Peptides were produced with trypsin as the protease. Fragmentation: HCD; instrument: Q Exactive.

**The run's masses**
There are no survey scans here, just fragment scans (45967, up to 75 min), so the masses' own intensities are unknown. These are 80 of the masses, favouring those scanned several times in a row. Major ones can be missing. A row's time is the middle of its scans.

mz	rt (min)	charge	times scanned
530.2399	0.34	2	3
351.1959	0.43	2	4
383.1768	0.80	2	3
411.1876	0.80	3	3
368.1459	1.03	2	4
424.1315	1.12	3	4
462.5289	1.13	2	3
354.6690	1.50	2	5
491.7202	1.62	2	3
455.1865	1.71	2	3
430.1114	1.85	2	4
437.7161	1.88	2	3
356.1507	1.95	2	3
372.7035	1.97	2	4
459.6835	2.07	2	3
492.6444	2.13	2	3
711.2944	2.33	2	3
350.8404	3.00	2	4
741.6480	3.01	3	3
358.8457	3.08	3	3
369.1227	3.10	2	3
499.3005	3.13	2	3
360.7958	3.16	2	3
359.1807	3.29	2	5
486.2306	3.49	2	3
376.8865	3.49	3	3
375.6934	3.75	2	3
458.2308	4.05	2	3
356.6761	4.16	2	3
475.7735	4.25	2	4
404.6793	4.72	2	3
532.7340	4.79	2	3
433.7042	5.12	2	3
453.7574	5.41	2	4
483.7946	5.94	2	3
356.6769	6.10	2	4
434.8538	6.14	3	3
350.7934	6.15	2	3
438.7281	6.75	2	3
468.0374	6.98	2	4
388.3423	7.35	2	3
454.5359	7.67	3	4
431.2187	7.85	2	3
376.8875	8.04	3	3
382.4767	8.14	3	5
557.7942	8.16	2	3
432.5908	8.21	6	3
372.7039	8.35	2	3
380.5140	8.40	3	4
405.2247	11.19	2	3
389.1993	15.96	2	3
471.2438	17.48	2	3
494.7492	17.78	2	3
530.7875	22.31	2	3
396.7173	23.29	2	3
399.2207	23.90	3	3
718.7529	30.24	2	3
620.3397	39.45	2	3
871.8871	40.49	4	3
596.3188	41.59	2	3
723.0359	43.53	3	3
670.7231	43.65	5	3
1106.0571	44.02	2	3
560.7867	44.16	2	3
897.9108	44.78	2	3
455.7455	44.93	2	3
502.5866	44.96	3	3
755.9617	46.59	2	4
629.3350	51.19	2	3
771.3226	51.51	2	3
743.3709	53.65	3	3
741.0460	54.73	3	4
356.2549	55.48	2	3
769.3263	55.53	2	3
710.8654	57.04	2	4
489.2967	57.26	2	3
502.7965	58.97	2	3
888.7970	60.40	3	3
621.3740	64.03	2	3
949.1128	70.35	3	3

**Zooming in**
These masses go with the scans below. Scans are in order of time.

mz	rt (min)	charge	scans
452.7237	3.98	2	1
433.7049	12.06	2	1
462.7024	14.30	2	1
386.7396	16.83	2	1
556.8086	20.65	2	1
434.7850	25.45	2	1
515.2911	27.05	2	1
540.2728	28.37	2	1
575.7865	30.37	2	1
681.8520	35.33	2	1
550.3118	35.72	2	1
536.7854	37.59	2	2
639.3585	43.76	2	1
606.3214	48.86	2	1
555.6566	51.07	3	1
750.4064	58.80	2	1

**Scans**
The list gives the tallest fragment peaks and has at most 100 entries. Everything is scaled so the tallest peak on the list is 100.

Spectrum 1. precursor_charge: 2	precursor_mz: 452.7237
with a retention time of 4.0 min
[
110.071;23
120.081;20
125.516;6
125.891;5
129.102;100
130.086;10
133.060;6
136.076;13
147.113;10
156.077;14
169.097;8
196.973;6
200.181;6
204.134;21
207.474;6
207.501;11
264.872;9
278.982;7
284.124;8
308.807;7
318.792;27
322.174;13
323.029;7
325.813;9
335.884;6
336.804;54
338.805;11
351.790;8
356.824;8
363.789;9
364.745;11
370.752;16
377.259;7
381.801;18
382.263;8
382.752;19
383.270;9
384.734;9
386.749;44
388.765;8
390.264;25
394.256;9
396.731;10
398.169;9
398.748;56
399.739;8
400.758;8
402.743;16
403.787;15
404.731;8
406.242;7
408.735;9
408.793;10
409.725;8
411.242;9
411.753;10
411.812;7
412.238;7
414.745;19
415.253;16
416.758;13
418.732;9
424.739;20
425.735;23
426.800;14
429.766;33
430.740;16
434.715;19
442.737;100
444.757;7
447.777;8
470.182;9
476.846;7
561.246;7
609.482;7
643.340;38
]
Peptide: no reliable match

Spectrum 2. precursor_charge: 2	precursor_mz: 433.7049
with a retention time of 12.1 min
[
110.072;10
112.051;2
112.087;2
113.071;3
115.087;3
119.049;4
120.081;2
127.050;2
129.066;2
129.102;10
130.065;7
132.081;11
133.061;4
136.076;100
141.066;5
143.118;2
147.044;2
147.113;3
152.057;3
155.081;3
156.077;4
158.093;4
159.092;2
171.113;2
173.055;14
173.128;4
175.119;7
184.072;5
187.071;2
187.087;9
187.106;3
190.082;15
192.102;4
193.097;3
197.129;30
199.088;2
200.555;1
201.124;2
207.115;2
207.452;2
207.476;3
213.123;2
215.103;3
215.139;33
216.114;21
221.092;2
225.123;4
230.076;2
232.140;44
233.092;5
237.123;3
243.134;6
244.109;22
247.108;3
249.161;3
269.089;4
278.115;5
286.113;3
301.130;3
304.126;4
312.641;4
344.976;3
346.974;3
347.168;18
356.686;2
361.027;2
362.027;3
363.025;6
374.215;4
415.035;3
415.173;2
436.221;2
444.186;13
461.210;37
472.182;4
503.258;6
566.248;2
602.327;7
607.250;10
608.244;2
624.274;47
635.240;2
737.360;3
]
Peptide: ELYNDGR - confident
Marked peaks:
  175.119 y1 +R
  232.140 y2 +G
  347.168 y3 +D
  461.210 y4 +N
  624.274 y5 +Y
  312.641 y5^2+
  737.360 y6 +L
  243.134 b2 +EL
  158.093 y1-NH3
  444.186 y4-NH3
  607.250 y5-NH3
  304.126 y5-NH3^2+
  225.123 b2-H2O
  215.139 a2
  173.055 DG internal
  230.076 ND internal
  278.115 YN internal
  112.087 imm R-NH3
  136.076 imm Y

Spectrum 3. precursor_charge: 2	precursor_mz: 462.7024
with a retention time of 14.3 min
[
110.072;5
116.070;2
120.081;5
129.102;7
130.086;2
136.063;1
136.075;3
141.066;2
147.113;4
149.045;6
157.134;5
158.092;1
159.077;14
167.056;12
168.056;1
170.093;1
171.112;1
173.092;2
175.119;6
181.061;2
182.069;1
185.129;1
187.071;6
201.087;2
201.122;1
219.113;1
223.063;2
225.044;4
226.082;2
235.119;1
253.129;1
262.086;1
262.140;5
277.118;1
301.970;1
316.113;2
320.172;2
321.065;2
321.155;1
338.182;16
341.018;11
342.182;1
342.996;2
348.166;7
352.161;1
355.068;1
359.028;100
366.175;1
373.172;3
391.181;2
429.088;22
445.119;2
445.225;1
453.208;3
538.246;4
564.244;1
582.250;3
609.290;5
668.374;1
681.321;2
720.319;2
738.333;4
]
Peptide: DAEAFEDK - confident
Marked peaks:
  147.113 y1 +K
  262.140 y2 +D
  391.181 y3 +E
  538.246 y4 +F
  609.290 y5 +A
  738.333 y6 +E
  187.071 b2 +DA
  316.113 b3 +E
  129.102 y1-H2O
  130.086 y1-NH3
  373.172 y3-H2O
  720.319 y6-H2O
  159.077 a2
  120.081 imm F

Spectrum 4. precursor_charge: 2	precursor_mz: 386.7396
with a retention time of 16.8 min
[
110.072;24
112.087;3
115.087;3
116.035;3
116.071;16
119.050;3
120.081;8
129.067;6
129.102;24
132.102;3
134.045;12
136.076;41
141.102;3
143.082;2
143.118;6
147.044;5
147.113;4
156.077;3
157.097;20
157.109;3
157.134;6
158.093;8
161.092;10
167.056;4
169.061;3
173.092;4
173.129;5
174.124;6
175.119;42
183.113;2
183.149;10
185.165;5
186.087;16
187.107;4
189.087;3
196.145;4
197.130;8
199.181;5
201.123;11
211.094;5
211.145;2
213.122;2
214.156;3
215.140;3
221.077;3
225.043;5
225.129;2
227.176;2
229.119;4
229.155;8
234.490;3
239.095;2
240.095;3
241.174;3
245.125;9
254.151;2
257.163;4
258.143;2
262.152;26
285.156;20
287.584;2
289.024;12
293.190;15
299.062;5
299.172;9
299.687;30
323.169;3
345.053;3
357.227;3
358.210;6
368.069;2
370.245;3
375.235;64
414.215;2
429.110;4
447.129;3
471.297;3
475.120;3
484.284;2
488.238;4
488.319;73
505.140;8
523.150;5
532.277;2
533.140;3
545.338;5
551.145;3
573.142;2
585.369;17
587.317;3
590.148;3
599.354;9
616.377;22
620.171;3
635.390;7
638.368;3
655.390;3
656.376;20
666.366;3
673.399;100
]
Peptide: VGQILSR - confident
Marked peaks:
  175.119 y1 +R
  262.152 y2 +S
  375.235 y3 +L
  488.319 y4 +I
  616.377 y5 +Q
  673.399 y6 +G
  157.097 b2 +VG
  285.156 b3 +Q
  157.109 y1-H2O
  158.093 y1-NH3
  245.125 y2-NH3
  357.227 y3-H2O
  358.210 y3-NH3
  471.297 y4-NH3
  599.354 y5-NH3
  299.687 y5-H2O^2+
  655.390 y6-H2O
  656.376 y6-NH3
  129.102 a2
  257.163 a3
  173.129 LS-CO internal
  183.113 LS-H2O internal
  186.087 GQ internal
  199.181 IL-CO internal
  201.123 LS internal
  227.176 IL internal
  299.172 GQI internal
  112.087 imm R-NH3

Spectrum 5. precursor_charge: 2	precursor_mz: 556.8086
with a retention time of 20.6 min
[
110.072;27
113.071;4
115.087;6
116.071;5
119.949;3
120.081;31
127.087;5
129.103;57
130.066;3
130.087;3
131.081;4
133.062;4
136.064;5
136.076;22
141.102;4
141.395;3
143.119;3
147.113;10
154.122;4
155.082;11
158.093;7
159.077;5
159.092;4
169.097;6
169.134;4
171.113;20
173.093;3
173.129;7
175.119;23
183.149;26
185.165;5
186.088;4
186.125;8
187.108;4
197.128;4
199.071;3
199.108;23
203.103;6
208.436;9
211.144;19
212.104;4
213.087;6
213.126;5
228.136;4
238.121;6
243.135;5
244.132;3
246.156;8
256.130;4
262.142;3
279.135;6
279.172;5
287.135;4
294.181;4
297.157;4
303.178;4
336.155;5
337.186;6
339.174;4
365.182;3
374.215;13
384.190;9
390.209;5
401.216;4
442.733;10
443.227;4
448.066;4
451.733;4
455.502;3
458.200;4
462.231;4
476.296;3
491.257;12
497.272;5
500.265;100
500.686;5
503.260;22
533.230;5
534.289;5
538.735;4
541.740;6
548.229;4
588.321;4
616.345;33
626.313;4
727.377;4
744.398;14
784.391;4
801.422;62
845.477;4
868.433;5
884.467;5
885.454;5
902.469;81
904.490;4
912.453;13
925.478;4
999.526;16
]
Peptide: LPTGQLEQAR - confident
Marked peaks:
  175.119 y1 +R
  246.156 y2 +A
  374.215 y3 +Q
  503.260 y4 +E
  616.345 y5 +L
  744.398 y6 +Q
  801.422 y7 +G
  401.216 y7^2+
  902.469 y8 +T
  451.733 y8^2+
  999.526 y9 +P
  500.265 y9^2+
  211.144 b2 +LP
  497.272 b5 +TGQ
  158.093 y1-NH3
  727.377 y6-NH3
  784.391 y7-NH3
  884.467 y8-H2O
  442.733 y8-H2O^2+
  443.227 y8-NH3^2+
  491.257 y9-H2O^2+
  294.181 b3-H2O
  183.149 a2
  131.081 TG-CO internal
  159.077 TG internal
  171.113 PT-CO internal
  186.088 GQ internal
  199.108 PT internal
  238.121 PTG-H2O internal
  243.135 LE internal
  256.130 PTG internal
  287.135 TGQ internal
  384.190 PTGQ internal
  626.313 PTGQLE internal

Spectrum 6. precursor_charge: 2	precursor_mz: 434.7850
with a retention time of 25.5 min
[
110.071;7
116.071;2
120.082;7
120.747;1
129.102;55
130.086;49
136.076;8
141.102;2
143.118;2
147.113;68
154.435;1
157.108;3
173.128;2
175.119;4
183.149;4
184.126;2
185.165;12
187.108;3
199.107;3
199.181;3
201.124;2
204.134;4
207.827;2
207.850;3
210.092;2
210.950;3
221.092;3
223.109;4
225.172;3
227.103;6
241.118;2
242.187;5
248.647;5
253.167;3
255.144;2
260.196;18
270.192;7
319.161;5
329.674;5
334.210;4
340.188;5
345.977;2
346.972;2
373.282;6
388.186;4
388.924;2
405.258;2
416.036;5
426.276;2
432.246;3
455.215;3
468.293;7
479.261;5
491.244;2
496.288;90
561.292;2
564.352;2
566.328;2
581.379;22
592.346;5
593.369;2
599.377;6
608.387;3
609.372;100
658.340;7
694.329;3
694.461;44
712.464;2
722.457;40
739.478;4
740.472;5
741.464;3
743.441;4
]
Peptide: RLPELLK - confident
Marked peaks:
  147.113 y1 +K
  260.196 y2 +L
  373.282 y3 +L
  599.377 y5 +PE
  712.464 y6 +L
  270.192 b2 +RL
  496.288 b4 +PE
  248.647 b4^2+
  609.372 b5 +L
  722.457 b6 +L
  129.102 y1-H2O
  130.086 y1-NH3
  242.187 y2-H2O
  253.167 b2-NH3
  479.261 b4-NH3
  592.346 b5-NH3
  468.293 a4
  581.379 a5
  694.461 a6
  426.276 prec-NH3^2+
  199.107 PE-CO internal
  227.103 PE internal
  340.188 LPE internal

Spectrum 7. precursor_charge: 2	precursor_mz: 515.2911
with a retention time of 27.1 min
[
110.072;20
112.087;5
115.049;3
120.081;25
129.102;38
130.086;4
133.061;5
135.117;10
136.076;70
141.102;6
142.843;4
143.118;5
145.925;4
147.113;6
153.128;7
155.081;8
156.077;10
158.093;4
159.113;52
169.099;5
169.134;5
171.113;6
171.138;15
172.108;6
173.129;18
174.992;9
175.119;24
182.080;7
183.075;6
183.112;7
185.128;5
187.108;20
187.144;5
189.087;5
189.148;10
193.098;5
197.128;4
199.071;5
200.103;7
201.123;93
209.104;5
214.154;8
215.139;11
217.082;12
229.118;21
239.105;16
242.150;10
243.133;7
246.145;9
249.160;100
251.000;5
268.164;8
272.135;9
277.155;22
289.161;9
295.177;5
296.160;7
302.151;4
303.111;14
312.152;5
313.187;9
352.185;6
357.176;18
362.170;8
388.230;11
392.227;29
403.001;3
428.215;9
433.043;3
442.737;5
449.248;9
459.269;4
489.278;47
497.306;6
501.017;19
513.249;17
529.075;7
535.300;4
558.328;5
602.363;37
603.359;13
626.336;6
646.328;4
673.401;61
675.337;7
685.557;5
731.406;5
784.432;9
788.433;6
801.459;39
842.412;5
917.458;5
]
Peptide: DIQAITVNR - confident
Marked peaks:
  175.119 y1 +R
  289.161 y2 +N
  388.230 y3 +V
  489.278 y4 +T
  602.363 y5 +I
  673.401 y6 +A
  801.459 y7 +Q
  229.118 b2 +DI
  357.176 b3 +Q
  428.215 b4 +A
  158.093 y1-NH3
  272.135 y2-NH3
  784.432 y7-NH3
  392.227 y7-H2O^2+
  201.123 a2
  313.187 IQA internal
  112.087 imm R-NH3

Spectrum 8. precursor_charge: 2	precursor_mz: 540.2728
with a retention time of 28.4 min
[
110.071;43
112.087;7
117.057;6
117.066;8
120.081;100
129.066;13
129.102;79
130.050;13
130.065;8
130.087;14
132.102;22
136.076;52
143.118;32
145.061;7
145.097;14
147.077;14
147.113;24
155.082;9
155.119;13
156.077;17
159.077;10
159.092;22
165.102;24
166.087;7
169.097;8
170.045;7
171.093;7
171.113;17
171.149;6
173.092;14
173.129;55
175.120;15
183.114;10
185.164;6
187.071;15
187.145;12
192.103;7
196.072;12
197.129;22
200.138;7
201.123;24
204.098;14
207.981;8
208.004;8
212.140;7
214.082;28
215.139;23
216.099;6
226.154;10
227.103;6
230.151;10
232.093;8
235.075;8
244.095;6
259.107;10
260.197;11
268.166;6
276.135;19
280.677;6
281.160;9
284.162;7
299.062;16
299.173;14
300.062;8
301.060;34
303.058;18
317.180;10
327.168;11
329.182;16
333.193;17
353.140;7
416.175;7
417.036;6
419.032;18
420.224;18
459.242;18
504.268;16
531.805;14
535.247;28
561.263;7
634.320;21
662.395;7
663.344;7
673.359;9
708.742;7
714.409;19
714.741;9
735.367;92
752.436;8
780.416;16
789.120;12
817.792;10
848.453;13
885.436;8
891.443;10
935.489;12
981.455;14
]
Peptide: GSSITVDSWK - confident
Marked peaks:
  147.113 y1 +K
  333.193 y2 +W
  420.224 y3 +S
  535.247 y4 +D
  634.320 y5 +V
  735.367 y6 +T
  848.453 y7 +I
  935.489 y8 +S
  145.061 b2 +GS
  232.093 b3 +S
  129.102 y1-H2O
  130.087 y1-NH3
  459.242 y8-H2O^2+
  214.082 b3-H2O
  327.168 b4-H2O
  117.066 a2
  204.098 a3
  159.092 imm W

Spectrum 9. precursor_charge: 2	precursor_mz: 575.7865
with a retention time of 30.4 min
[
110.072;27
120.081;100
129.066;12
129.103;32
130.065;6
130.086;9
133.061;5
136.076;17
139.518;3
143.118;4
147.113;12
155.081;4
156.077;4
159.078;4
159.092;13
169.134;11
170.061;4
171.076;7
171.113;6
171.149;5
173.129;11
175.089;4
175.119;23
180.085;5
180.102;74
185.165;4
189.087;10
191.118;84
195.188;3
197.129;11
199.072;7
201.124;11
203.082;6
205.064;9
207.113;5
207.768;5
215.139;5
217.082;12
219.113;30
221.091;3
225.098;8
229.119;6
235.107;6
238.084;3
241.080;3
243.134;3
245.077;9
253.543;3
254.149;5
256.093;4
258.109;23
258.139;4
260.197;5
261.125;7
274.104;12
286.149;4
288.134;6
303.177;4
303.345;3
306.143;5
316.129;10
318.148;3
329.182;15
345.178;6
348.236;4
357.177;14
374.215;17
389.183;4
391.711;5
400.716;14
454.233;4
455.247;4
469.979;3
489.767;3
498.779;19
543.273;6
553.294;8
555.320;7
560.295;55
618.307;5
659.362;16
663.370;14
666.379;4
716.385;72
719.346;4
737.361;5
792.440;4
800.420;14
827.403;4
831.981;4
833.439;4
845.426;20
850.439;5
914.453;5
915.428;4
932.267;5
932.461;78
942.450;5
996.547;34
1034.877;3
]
Peptide: AFSEGVWAQR - confident
Marked peaks:
  175.119 y1 +R
  303.177 y2 +Q
  374.215 y3 +A
  560.295 y4 +W
  659.362 y5 +V
  716.385 y6 +G
  845.426 y7 +E
  932.461 y8 +S
  219.113 b2 +AF
  306.143 b3 +S
  286.149 y2-NH3
  543.273 y4-NH3
  914.453 y8-H2O
  915.428 y8-NH3
  288.134 b3-H2O
  191.118 a2
  189.087 SE-CO internal
  199.072 SE-H2O internal
  207.113 FS-CO internal
  217.082 SE internal
  235.107 FS internal
  256.093 SEG-H2O internal
  274.104 SEG internal
  120.081 imm F
  159.092 imm W
Apparently also in the isolation window: LM[Oxidation]GAEVIPVHSGSATLK (3+, m/z 575.98): y1 147.113, y2 260.197, b2 261.125, b3 318.148, b4 389.183, y7 663.370, y10 996.547

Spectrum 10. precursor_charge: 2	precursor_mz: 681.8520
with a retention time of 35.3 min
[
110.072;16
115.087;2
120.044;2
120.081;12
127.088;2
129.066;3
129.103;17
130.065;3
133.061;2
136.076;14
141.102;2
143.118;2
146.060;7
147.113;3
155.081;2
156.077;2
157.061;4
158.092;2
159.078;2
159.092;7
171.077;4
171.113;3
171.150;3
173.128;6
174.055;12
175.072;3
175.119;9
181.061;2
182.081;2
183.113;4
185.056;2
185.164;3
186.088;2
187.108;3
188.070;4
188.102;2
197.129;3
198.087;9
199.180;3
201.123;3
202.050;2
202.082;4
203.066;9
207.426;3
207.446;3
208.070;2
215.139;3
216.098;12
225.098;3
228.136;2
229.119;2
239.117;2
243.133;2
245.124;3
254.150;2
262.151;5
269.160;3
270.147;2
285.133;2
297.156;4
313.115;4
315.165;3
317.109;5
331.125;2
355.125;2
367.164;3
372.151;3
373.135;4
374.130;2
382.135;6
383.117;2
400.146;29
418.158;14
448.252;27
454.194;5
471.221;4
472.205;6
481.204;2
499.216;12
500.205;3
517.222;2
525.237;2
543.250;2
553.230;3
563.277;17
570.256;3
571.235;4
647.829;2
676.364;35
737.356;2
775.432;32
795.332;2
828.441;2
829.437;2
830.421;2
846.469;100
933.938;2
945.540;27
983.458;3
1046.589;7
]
Peptide: SDNTVAVLDSVSR - confident
Marked peaks:
  175.119 y1 +R
  262.151 y2 +S
  448.252 y4 +SV
  563.277 y5 +D
  676.364 y6 +L
  775.432 y7 +V
  846.469 y8 +A
  945.540 y9 +V
  1046.589 y10 +T
  203.066 b2 +SD
  317.109 b3 +N
  418.158 b4 +T
  517.222 b5 +V
  158.092 y1-NH3
  245.124 y2-NH3
  829.437 y8-NH3
  185.056 b2-H2O
  400.146 b4-H2O
  499.216 b5-H2O
  500.205 b5-NH3
  570.256 b6-H2O
  571.235 b6-NH3
  175.072 a2
  143.118 VA-CO internal
  171.113 VA internal
  173.128 TV-CO internal
  183.113 TV-H2O internal
  187.108 SV internal
  188.102 NT-CO internal
  198.087 NT-H2O internal
  201.123 TV internal
  216.098 NT internal
  229.119 LD internal
  297.156 NTV-H2O internal
  313.115 DNT-H2O internal
  315.165 NTV internal
  331.125 DNT internal

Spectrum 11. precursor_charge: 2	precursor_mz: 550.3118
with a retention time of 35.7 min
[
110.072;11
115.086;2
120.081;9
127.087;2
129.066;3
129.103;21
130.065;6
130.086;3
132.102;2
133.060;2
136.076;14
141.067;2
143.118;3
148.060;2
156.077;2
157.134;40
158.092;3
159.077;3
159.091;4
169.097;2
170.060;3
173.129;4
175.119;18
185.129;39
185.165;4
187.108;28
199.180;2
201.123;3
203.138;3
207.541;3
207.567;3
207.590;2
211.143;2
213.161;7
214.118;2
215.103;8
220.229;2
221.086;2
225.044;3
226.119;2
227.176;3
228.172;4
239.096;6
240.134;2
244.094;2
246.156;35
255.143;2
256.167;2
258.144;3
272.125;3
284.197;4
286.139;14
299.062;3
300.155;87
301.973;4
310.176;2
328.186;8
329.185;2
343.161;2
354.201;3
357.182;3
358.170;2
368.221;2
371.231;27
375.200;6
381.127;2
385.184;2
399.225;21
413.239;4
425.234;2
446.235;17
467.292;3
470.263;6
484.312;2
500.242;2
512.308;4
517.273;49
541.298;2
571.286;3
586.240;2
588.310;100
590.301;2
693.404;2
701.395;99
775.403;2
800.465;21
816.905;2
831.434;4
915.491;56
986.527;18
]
Peptide: LADVLAAAEAR - confident
Marked peaks:
  175.119 y1 +R
  246.156 y2 +A
  375.200 y3 +E
  446.235 y4 +A
  517.273 y5 +A
  588.310 y6 +A
  701.395 y7 +L
  800.465 y8 +V
  915.491 y9 +D
  986.527 y10 +A
  185.129 b2 +LA
  300.155 b3 +D
  399.225 b4 +V
  512.308 b5 +L
  158.092 y1-NH3
  358.170 y3-NH3
  500.242 y5-NH3
  571.286 y6-NH3
  157.134 a2
  371.231 a4
  484.312 a5
  185.165 VL-CO internal
  187.108 DV-CO internal
  213.161 VL internal
  214.118 AAA internal
  215.103 DV internal
  256.167 LAA internal
  272.125 AAE internal
  284.197 VLA internal
  286.139 ADV internal
  328.186 DVL internal
  343.161 AAAE internal

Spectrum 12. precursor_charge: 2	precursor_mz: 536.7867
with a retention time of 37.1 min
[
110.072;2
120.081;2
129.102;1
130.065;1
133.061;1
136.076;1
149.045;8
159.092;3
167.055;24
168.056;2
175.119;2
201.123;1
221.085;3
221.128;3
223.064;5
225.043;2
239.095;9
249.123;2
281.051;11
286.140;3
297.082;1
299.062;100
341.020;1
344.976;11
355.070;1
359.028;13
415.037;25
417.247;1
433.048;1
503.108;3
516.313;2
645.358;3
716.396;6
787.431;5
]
Peptide: GDLAAEVLER - probable
Marked peaks:
  175.119 y1 +R
  417.247 y3 +LE
  516.313 y4 +V
  645.358 y5 +E
  716.396 y6 +A
  787.431 y7 +A
  286.140 b3 +GDL

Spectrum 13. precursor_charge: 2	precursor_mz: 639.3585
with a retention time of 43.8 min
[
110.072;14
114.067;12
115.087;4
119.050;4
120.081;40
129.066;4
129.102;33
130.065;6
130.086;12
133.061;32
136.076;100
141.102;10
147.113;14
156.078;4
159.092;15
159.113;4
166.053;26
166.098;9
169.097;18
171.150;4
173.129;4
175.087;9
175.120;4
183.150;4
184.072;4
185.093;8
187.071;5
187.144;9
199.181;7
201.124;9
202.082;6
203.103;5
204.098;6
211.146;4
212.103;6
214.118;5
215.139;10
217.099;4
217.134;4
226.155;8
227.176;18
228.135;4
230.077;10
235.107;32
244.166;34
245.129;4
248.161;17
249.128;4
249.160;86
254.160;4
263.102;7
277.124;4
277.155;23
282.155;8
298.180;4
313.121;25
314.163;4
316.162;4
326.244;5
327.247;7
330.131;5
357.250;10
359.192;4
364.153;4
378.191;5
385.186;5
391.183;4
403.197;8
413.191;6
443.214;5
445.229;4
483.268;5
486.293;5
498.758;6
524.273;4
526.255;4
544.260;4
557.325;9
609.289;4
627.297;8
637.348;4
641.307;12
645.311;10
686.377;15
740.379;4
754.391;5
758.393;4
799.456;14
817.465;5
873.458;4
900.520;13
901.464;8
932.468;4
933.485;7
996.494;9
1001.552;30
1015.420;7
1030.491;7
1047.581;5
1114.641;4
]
Peptide: YLTTLEAELPK - confident
Marked peaks:
  147.113 y1 +K
  244.166 y2 +P
  357.250 y3 +L
  486.293 y4 +E
  557.325 y5 +A
  686.377 y6 +E
  799.456 y7 +L
  1001.552 y9 +TT
  1114.641 y10 +L
  277.155 b2 +YL
  129.102 y1-H2O
  130.086 y1-NH3
  226.155 y2-H2O
  249.160 a2
  330.131 EAE internal
  443.214 LEAE internal
  445.229 TTLE internal
  136.076 imm Y

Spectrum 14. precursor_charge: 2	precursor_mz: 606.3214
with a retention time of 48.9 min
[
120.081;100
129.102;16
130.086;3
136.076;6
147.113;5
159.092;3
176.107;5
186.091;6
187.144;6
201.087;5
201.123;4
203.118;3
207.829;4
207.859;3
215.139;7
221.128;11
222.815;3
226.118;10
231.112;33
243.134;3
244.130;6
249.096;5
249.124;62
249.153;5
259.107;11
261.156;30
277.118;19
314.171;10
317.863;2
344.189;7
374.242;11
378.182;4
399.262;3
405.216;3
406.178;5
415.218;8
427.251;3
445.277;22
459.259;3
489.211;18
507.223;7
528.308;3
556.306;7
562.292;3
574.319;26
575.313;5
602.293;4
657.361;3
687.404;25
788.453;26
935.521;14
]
Peptide: EFFTLEAINK - confident
Marked peaks:
  147.113 y1 +K
  261.156 y2 +N
  374.242 y3 +I
  445.277 y4 +A
  574.319 y5 +E
  687.404 y6 +L
  788.453 y7 +T
  935.521 y8 +F
  277.118 b2 +EF
  129.102 y1-H2O
  130.086 y1-NH3
  244.130 y2-NH3
  556.306 y5-H2O
  459.259 y8-H2O^2+
  259.107 b2-H2O
  406.178 b3-H2O
  507.223 b4-H2O
  249.124 a2
  187.144 TL-CO internal
  201.087 EA internal
  215.139 TL internal
  243.134 LE internal
  314.171 LEA internal
  415.218 TLEA internal
  120.081 imm F

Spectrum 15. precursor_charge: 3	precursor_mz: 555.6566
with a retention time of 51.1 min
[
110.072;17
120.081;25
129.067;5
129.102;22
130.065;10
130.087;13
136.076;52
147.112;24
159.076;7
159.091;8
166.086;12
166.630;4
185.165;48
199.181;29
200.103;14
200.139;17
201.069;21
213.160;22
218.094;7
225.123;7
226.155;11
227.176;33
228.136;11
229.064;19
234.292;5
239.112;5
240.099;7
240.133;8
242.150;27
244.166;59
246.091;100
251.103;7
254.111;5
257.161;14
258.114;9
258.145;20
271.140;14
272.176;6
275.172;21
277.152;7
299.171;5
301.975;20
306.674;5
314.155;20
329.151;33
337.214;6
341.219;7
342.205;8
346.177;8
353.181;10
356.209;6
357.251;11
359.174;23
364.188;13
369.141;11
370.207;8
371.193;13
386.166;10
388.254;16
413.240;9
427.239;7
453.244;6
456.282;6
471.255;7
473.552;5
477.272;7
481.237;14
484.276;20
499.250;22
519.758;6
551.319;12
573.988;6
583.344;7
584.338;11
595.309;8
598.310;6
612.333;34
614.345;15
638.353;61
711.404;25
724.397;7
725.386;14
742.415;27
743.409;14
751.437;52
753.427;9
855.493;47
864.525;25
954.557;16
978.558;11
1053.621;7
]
Peptide: VLEAAQVVLQEQLPK - confident
Marked peaks:
  147.112 y1 +K
  244.166 y2 +P
  357.251 y3 +L
  614.345 y5 +EQ
  742.415 y6 +Q
  855.493 y7 +L
  954.557 y8 +V
  1053.621 y9 +V
  213.160 b2 +VL
  342.205 b3 +E
  413.240 b4 +A
  484.276 b5 +A
  612.333 b6 +Q
  711.404 b7 +V
  129.102 y1-H2O
  130.087 y1-NH3
  226.155 y2-H2O
  299.171 y5-NH3^2+
  724.397 y6-H2O
  725.386 y6-NH3
  595.309 b6-NH3
  185.165 a2
  456.282 a5
  584.338 a6
  271.140 AAQ internal
  341.219 VLQ internal
  353.181 LQE-H2O internal
  370.207 AAQV internal
  371.193 LQE internal
  386.166 QEQ internal
  499.250 LQEQ internal

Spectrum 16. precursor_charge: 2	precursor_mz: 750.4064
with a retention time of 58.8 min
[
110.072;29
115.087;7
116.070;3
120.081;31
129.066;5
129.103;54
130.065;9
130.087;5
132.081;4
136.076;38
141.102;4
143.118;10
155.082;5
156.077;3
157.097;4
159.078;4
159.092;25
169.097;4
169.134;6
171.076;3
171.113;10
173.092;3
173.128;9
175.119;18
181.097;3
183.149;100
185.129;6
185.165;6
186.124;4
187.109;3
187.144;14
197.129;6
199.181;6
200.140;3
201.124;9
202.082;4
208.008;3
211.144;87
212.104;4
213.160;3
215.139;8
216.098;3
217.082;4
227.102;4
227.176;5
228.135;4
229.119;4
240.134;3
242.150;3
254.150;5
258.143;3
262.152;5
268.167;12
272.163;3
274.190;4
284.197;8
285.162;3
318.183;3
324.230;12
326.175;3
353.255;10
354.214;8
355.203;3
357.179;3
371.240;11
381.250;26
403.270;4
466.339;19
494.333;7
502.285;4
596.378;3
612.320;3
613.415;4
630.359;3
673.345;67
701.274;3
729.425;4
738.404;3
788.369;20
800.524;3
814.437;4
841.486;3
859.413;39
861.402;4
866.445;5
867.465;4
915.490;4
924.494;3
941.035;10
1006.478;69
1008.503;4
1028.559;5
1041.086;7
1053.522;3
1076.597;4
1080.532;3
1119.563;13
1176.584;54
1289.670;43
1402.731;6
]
Peptide: PLLGLFADGNMPVR - confident
Marked peaks:
  175.119 y1 +R
  274.190 y2 +V
  371.240 y3 +P
  502.285 y4 +M
  673.345 y6 +GN
  788.369 y7 +D
  859.413 y8 +A
  1006.478 y9 +F
  1119.563 y10 +L
  1176.584 y11 +G
  1289.670 y12 +L
  211.144 b2 +PL
  324.230 b3 +L
  381.250 b4 +G
  494.333 b5 +L
  354.214 y3-NH3
  183.149 a2
  353.255 a4
  466.339 a5
  143.118 LG-CO internal
  169.134 PV-CO internal
  171.113 LG internal
  197.129 PV internal
  199.181 LL-CO internal
  227.176 LL internal
  284.197 LLG internal
  318.183 GLF internal
  120.081 imm F

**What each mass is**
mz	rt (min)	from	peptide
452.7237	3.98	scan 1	no label
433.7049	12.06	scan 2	ELYNDGR
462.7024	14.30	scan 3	DAEAFEDK
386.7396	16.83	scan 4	VGQILSR
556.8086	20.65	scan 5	LPTGQLEQAR
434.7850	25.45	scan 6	RLPELLK
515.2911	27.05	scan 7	DIQAITVNR
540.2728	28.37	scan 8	GSSITVDSWK
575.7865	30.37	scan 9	AFSEGVWAQR
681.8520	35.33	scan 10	SDNTVAVLDSVSR
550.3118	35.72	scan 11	LADVLAAAEAR
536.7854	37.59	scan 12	GDLAAEVLER
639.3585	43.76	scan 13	YLTTLEAELPK
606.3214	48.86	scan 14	EFFTLEAINK
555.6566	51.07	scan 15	VLEAAQVVLQEQLPK
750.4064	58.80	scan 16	PLLGLFADGNMPVR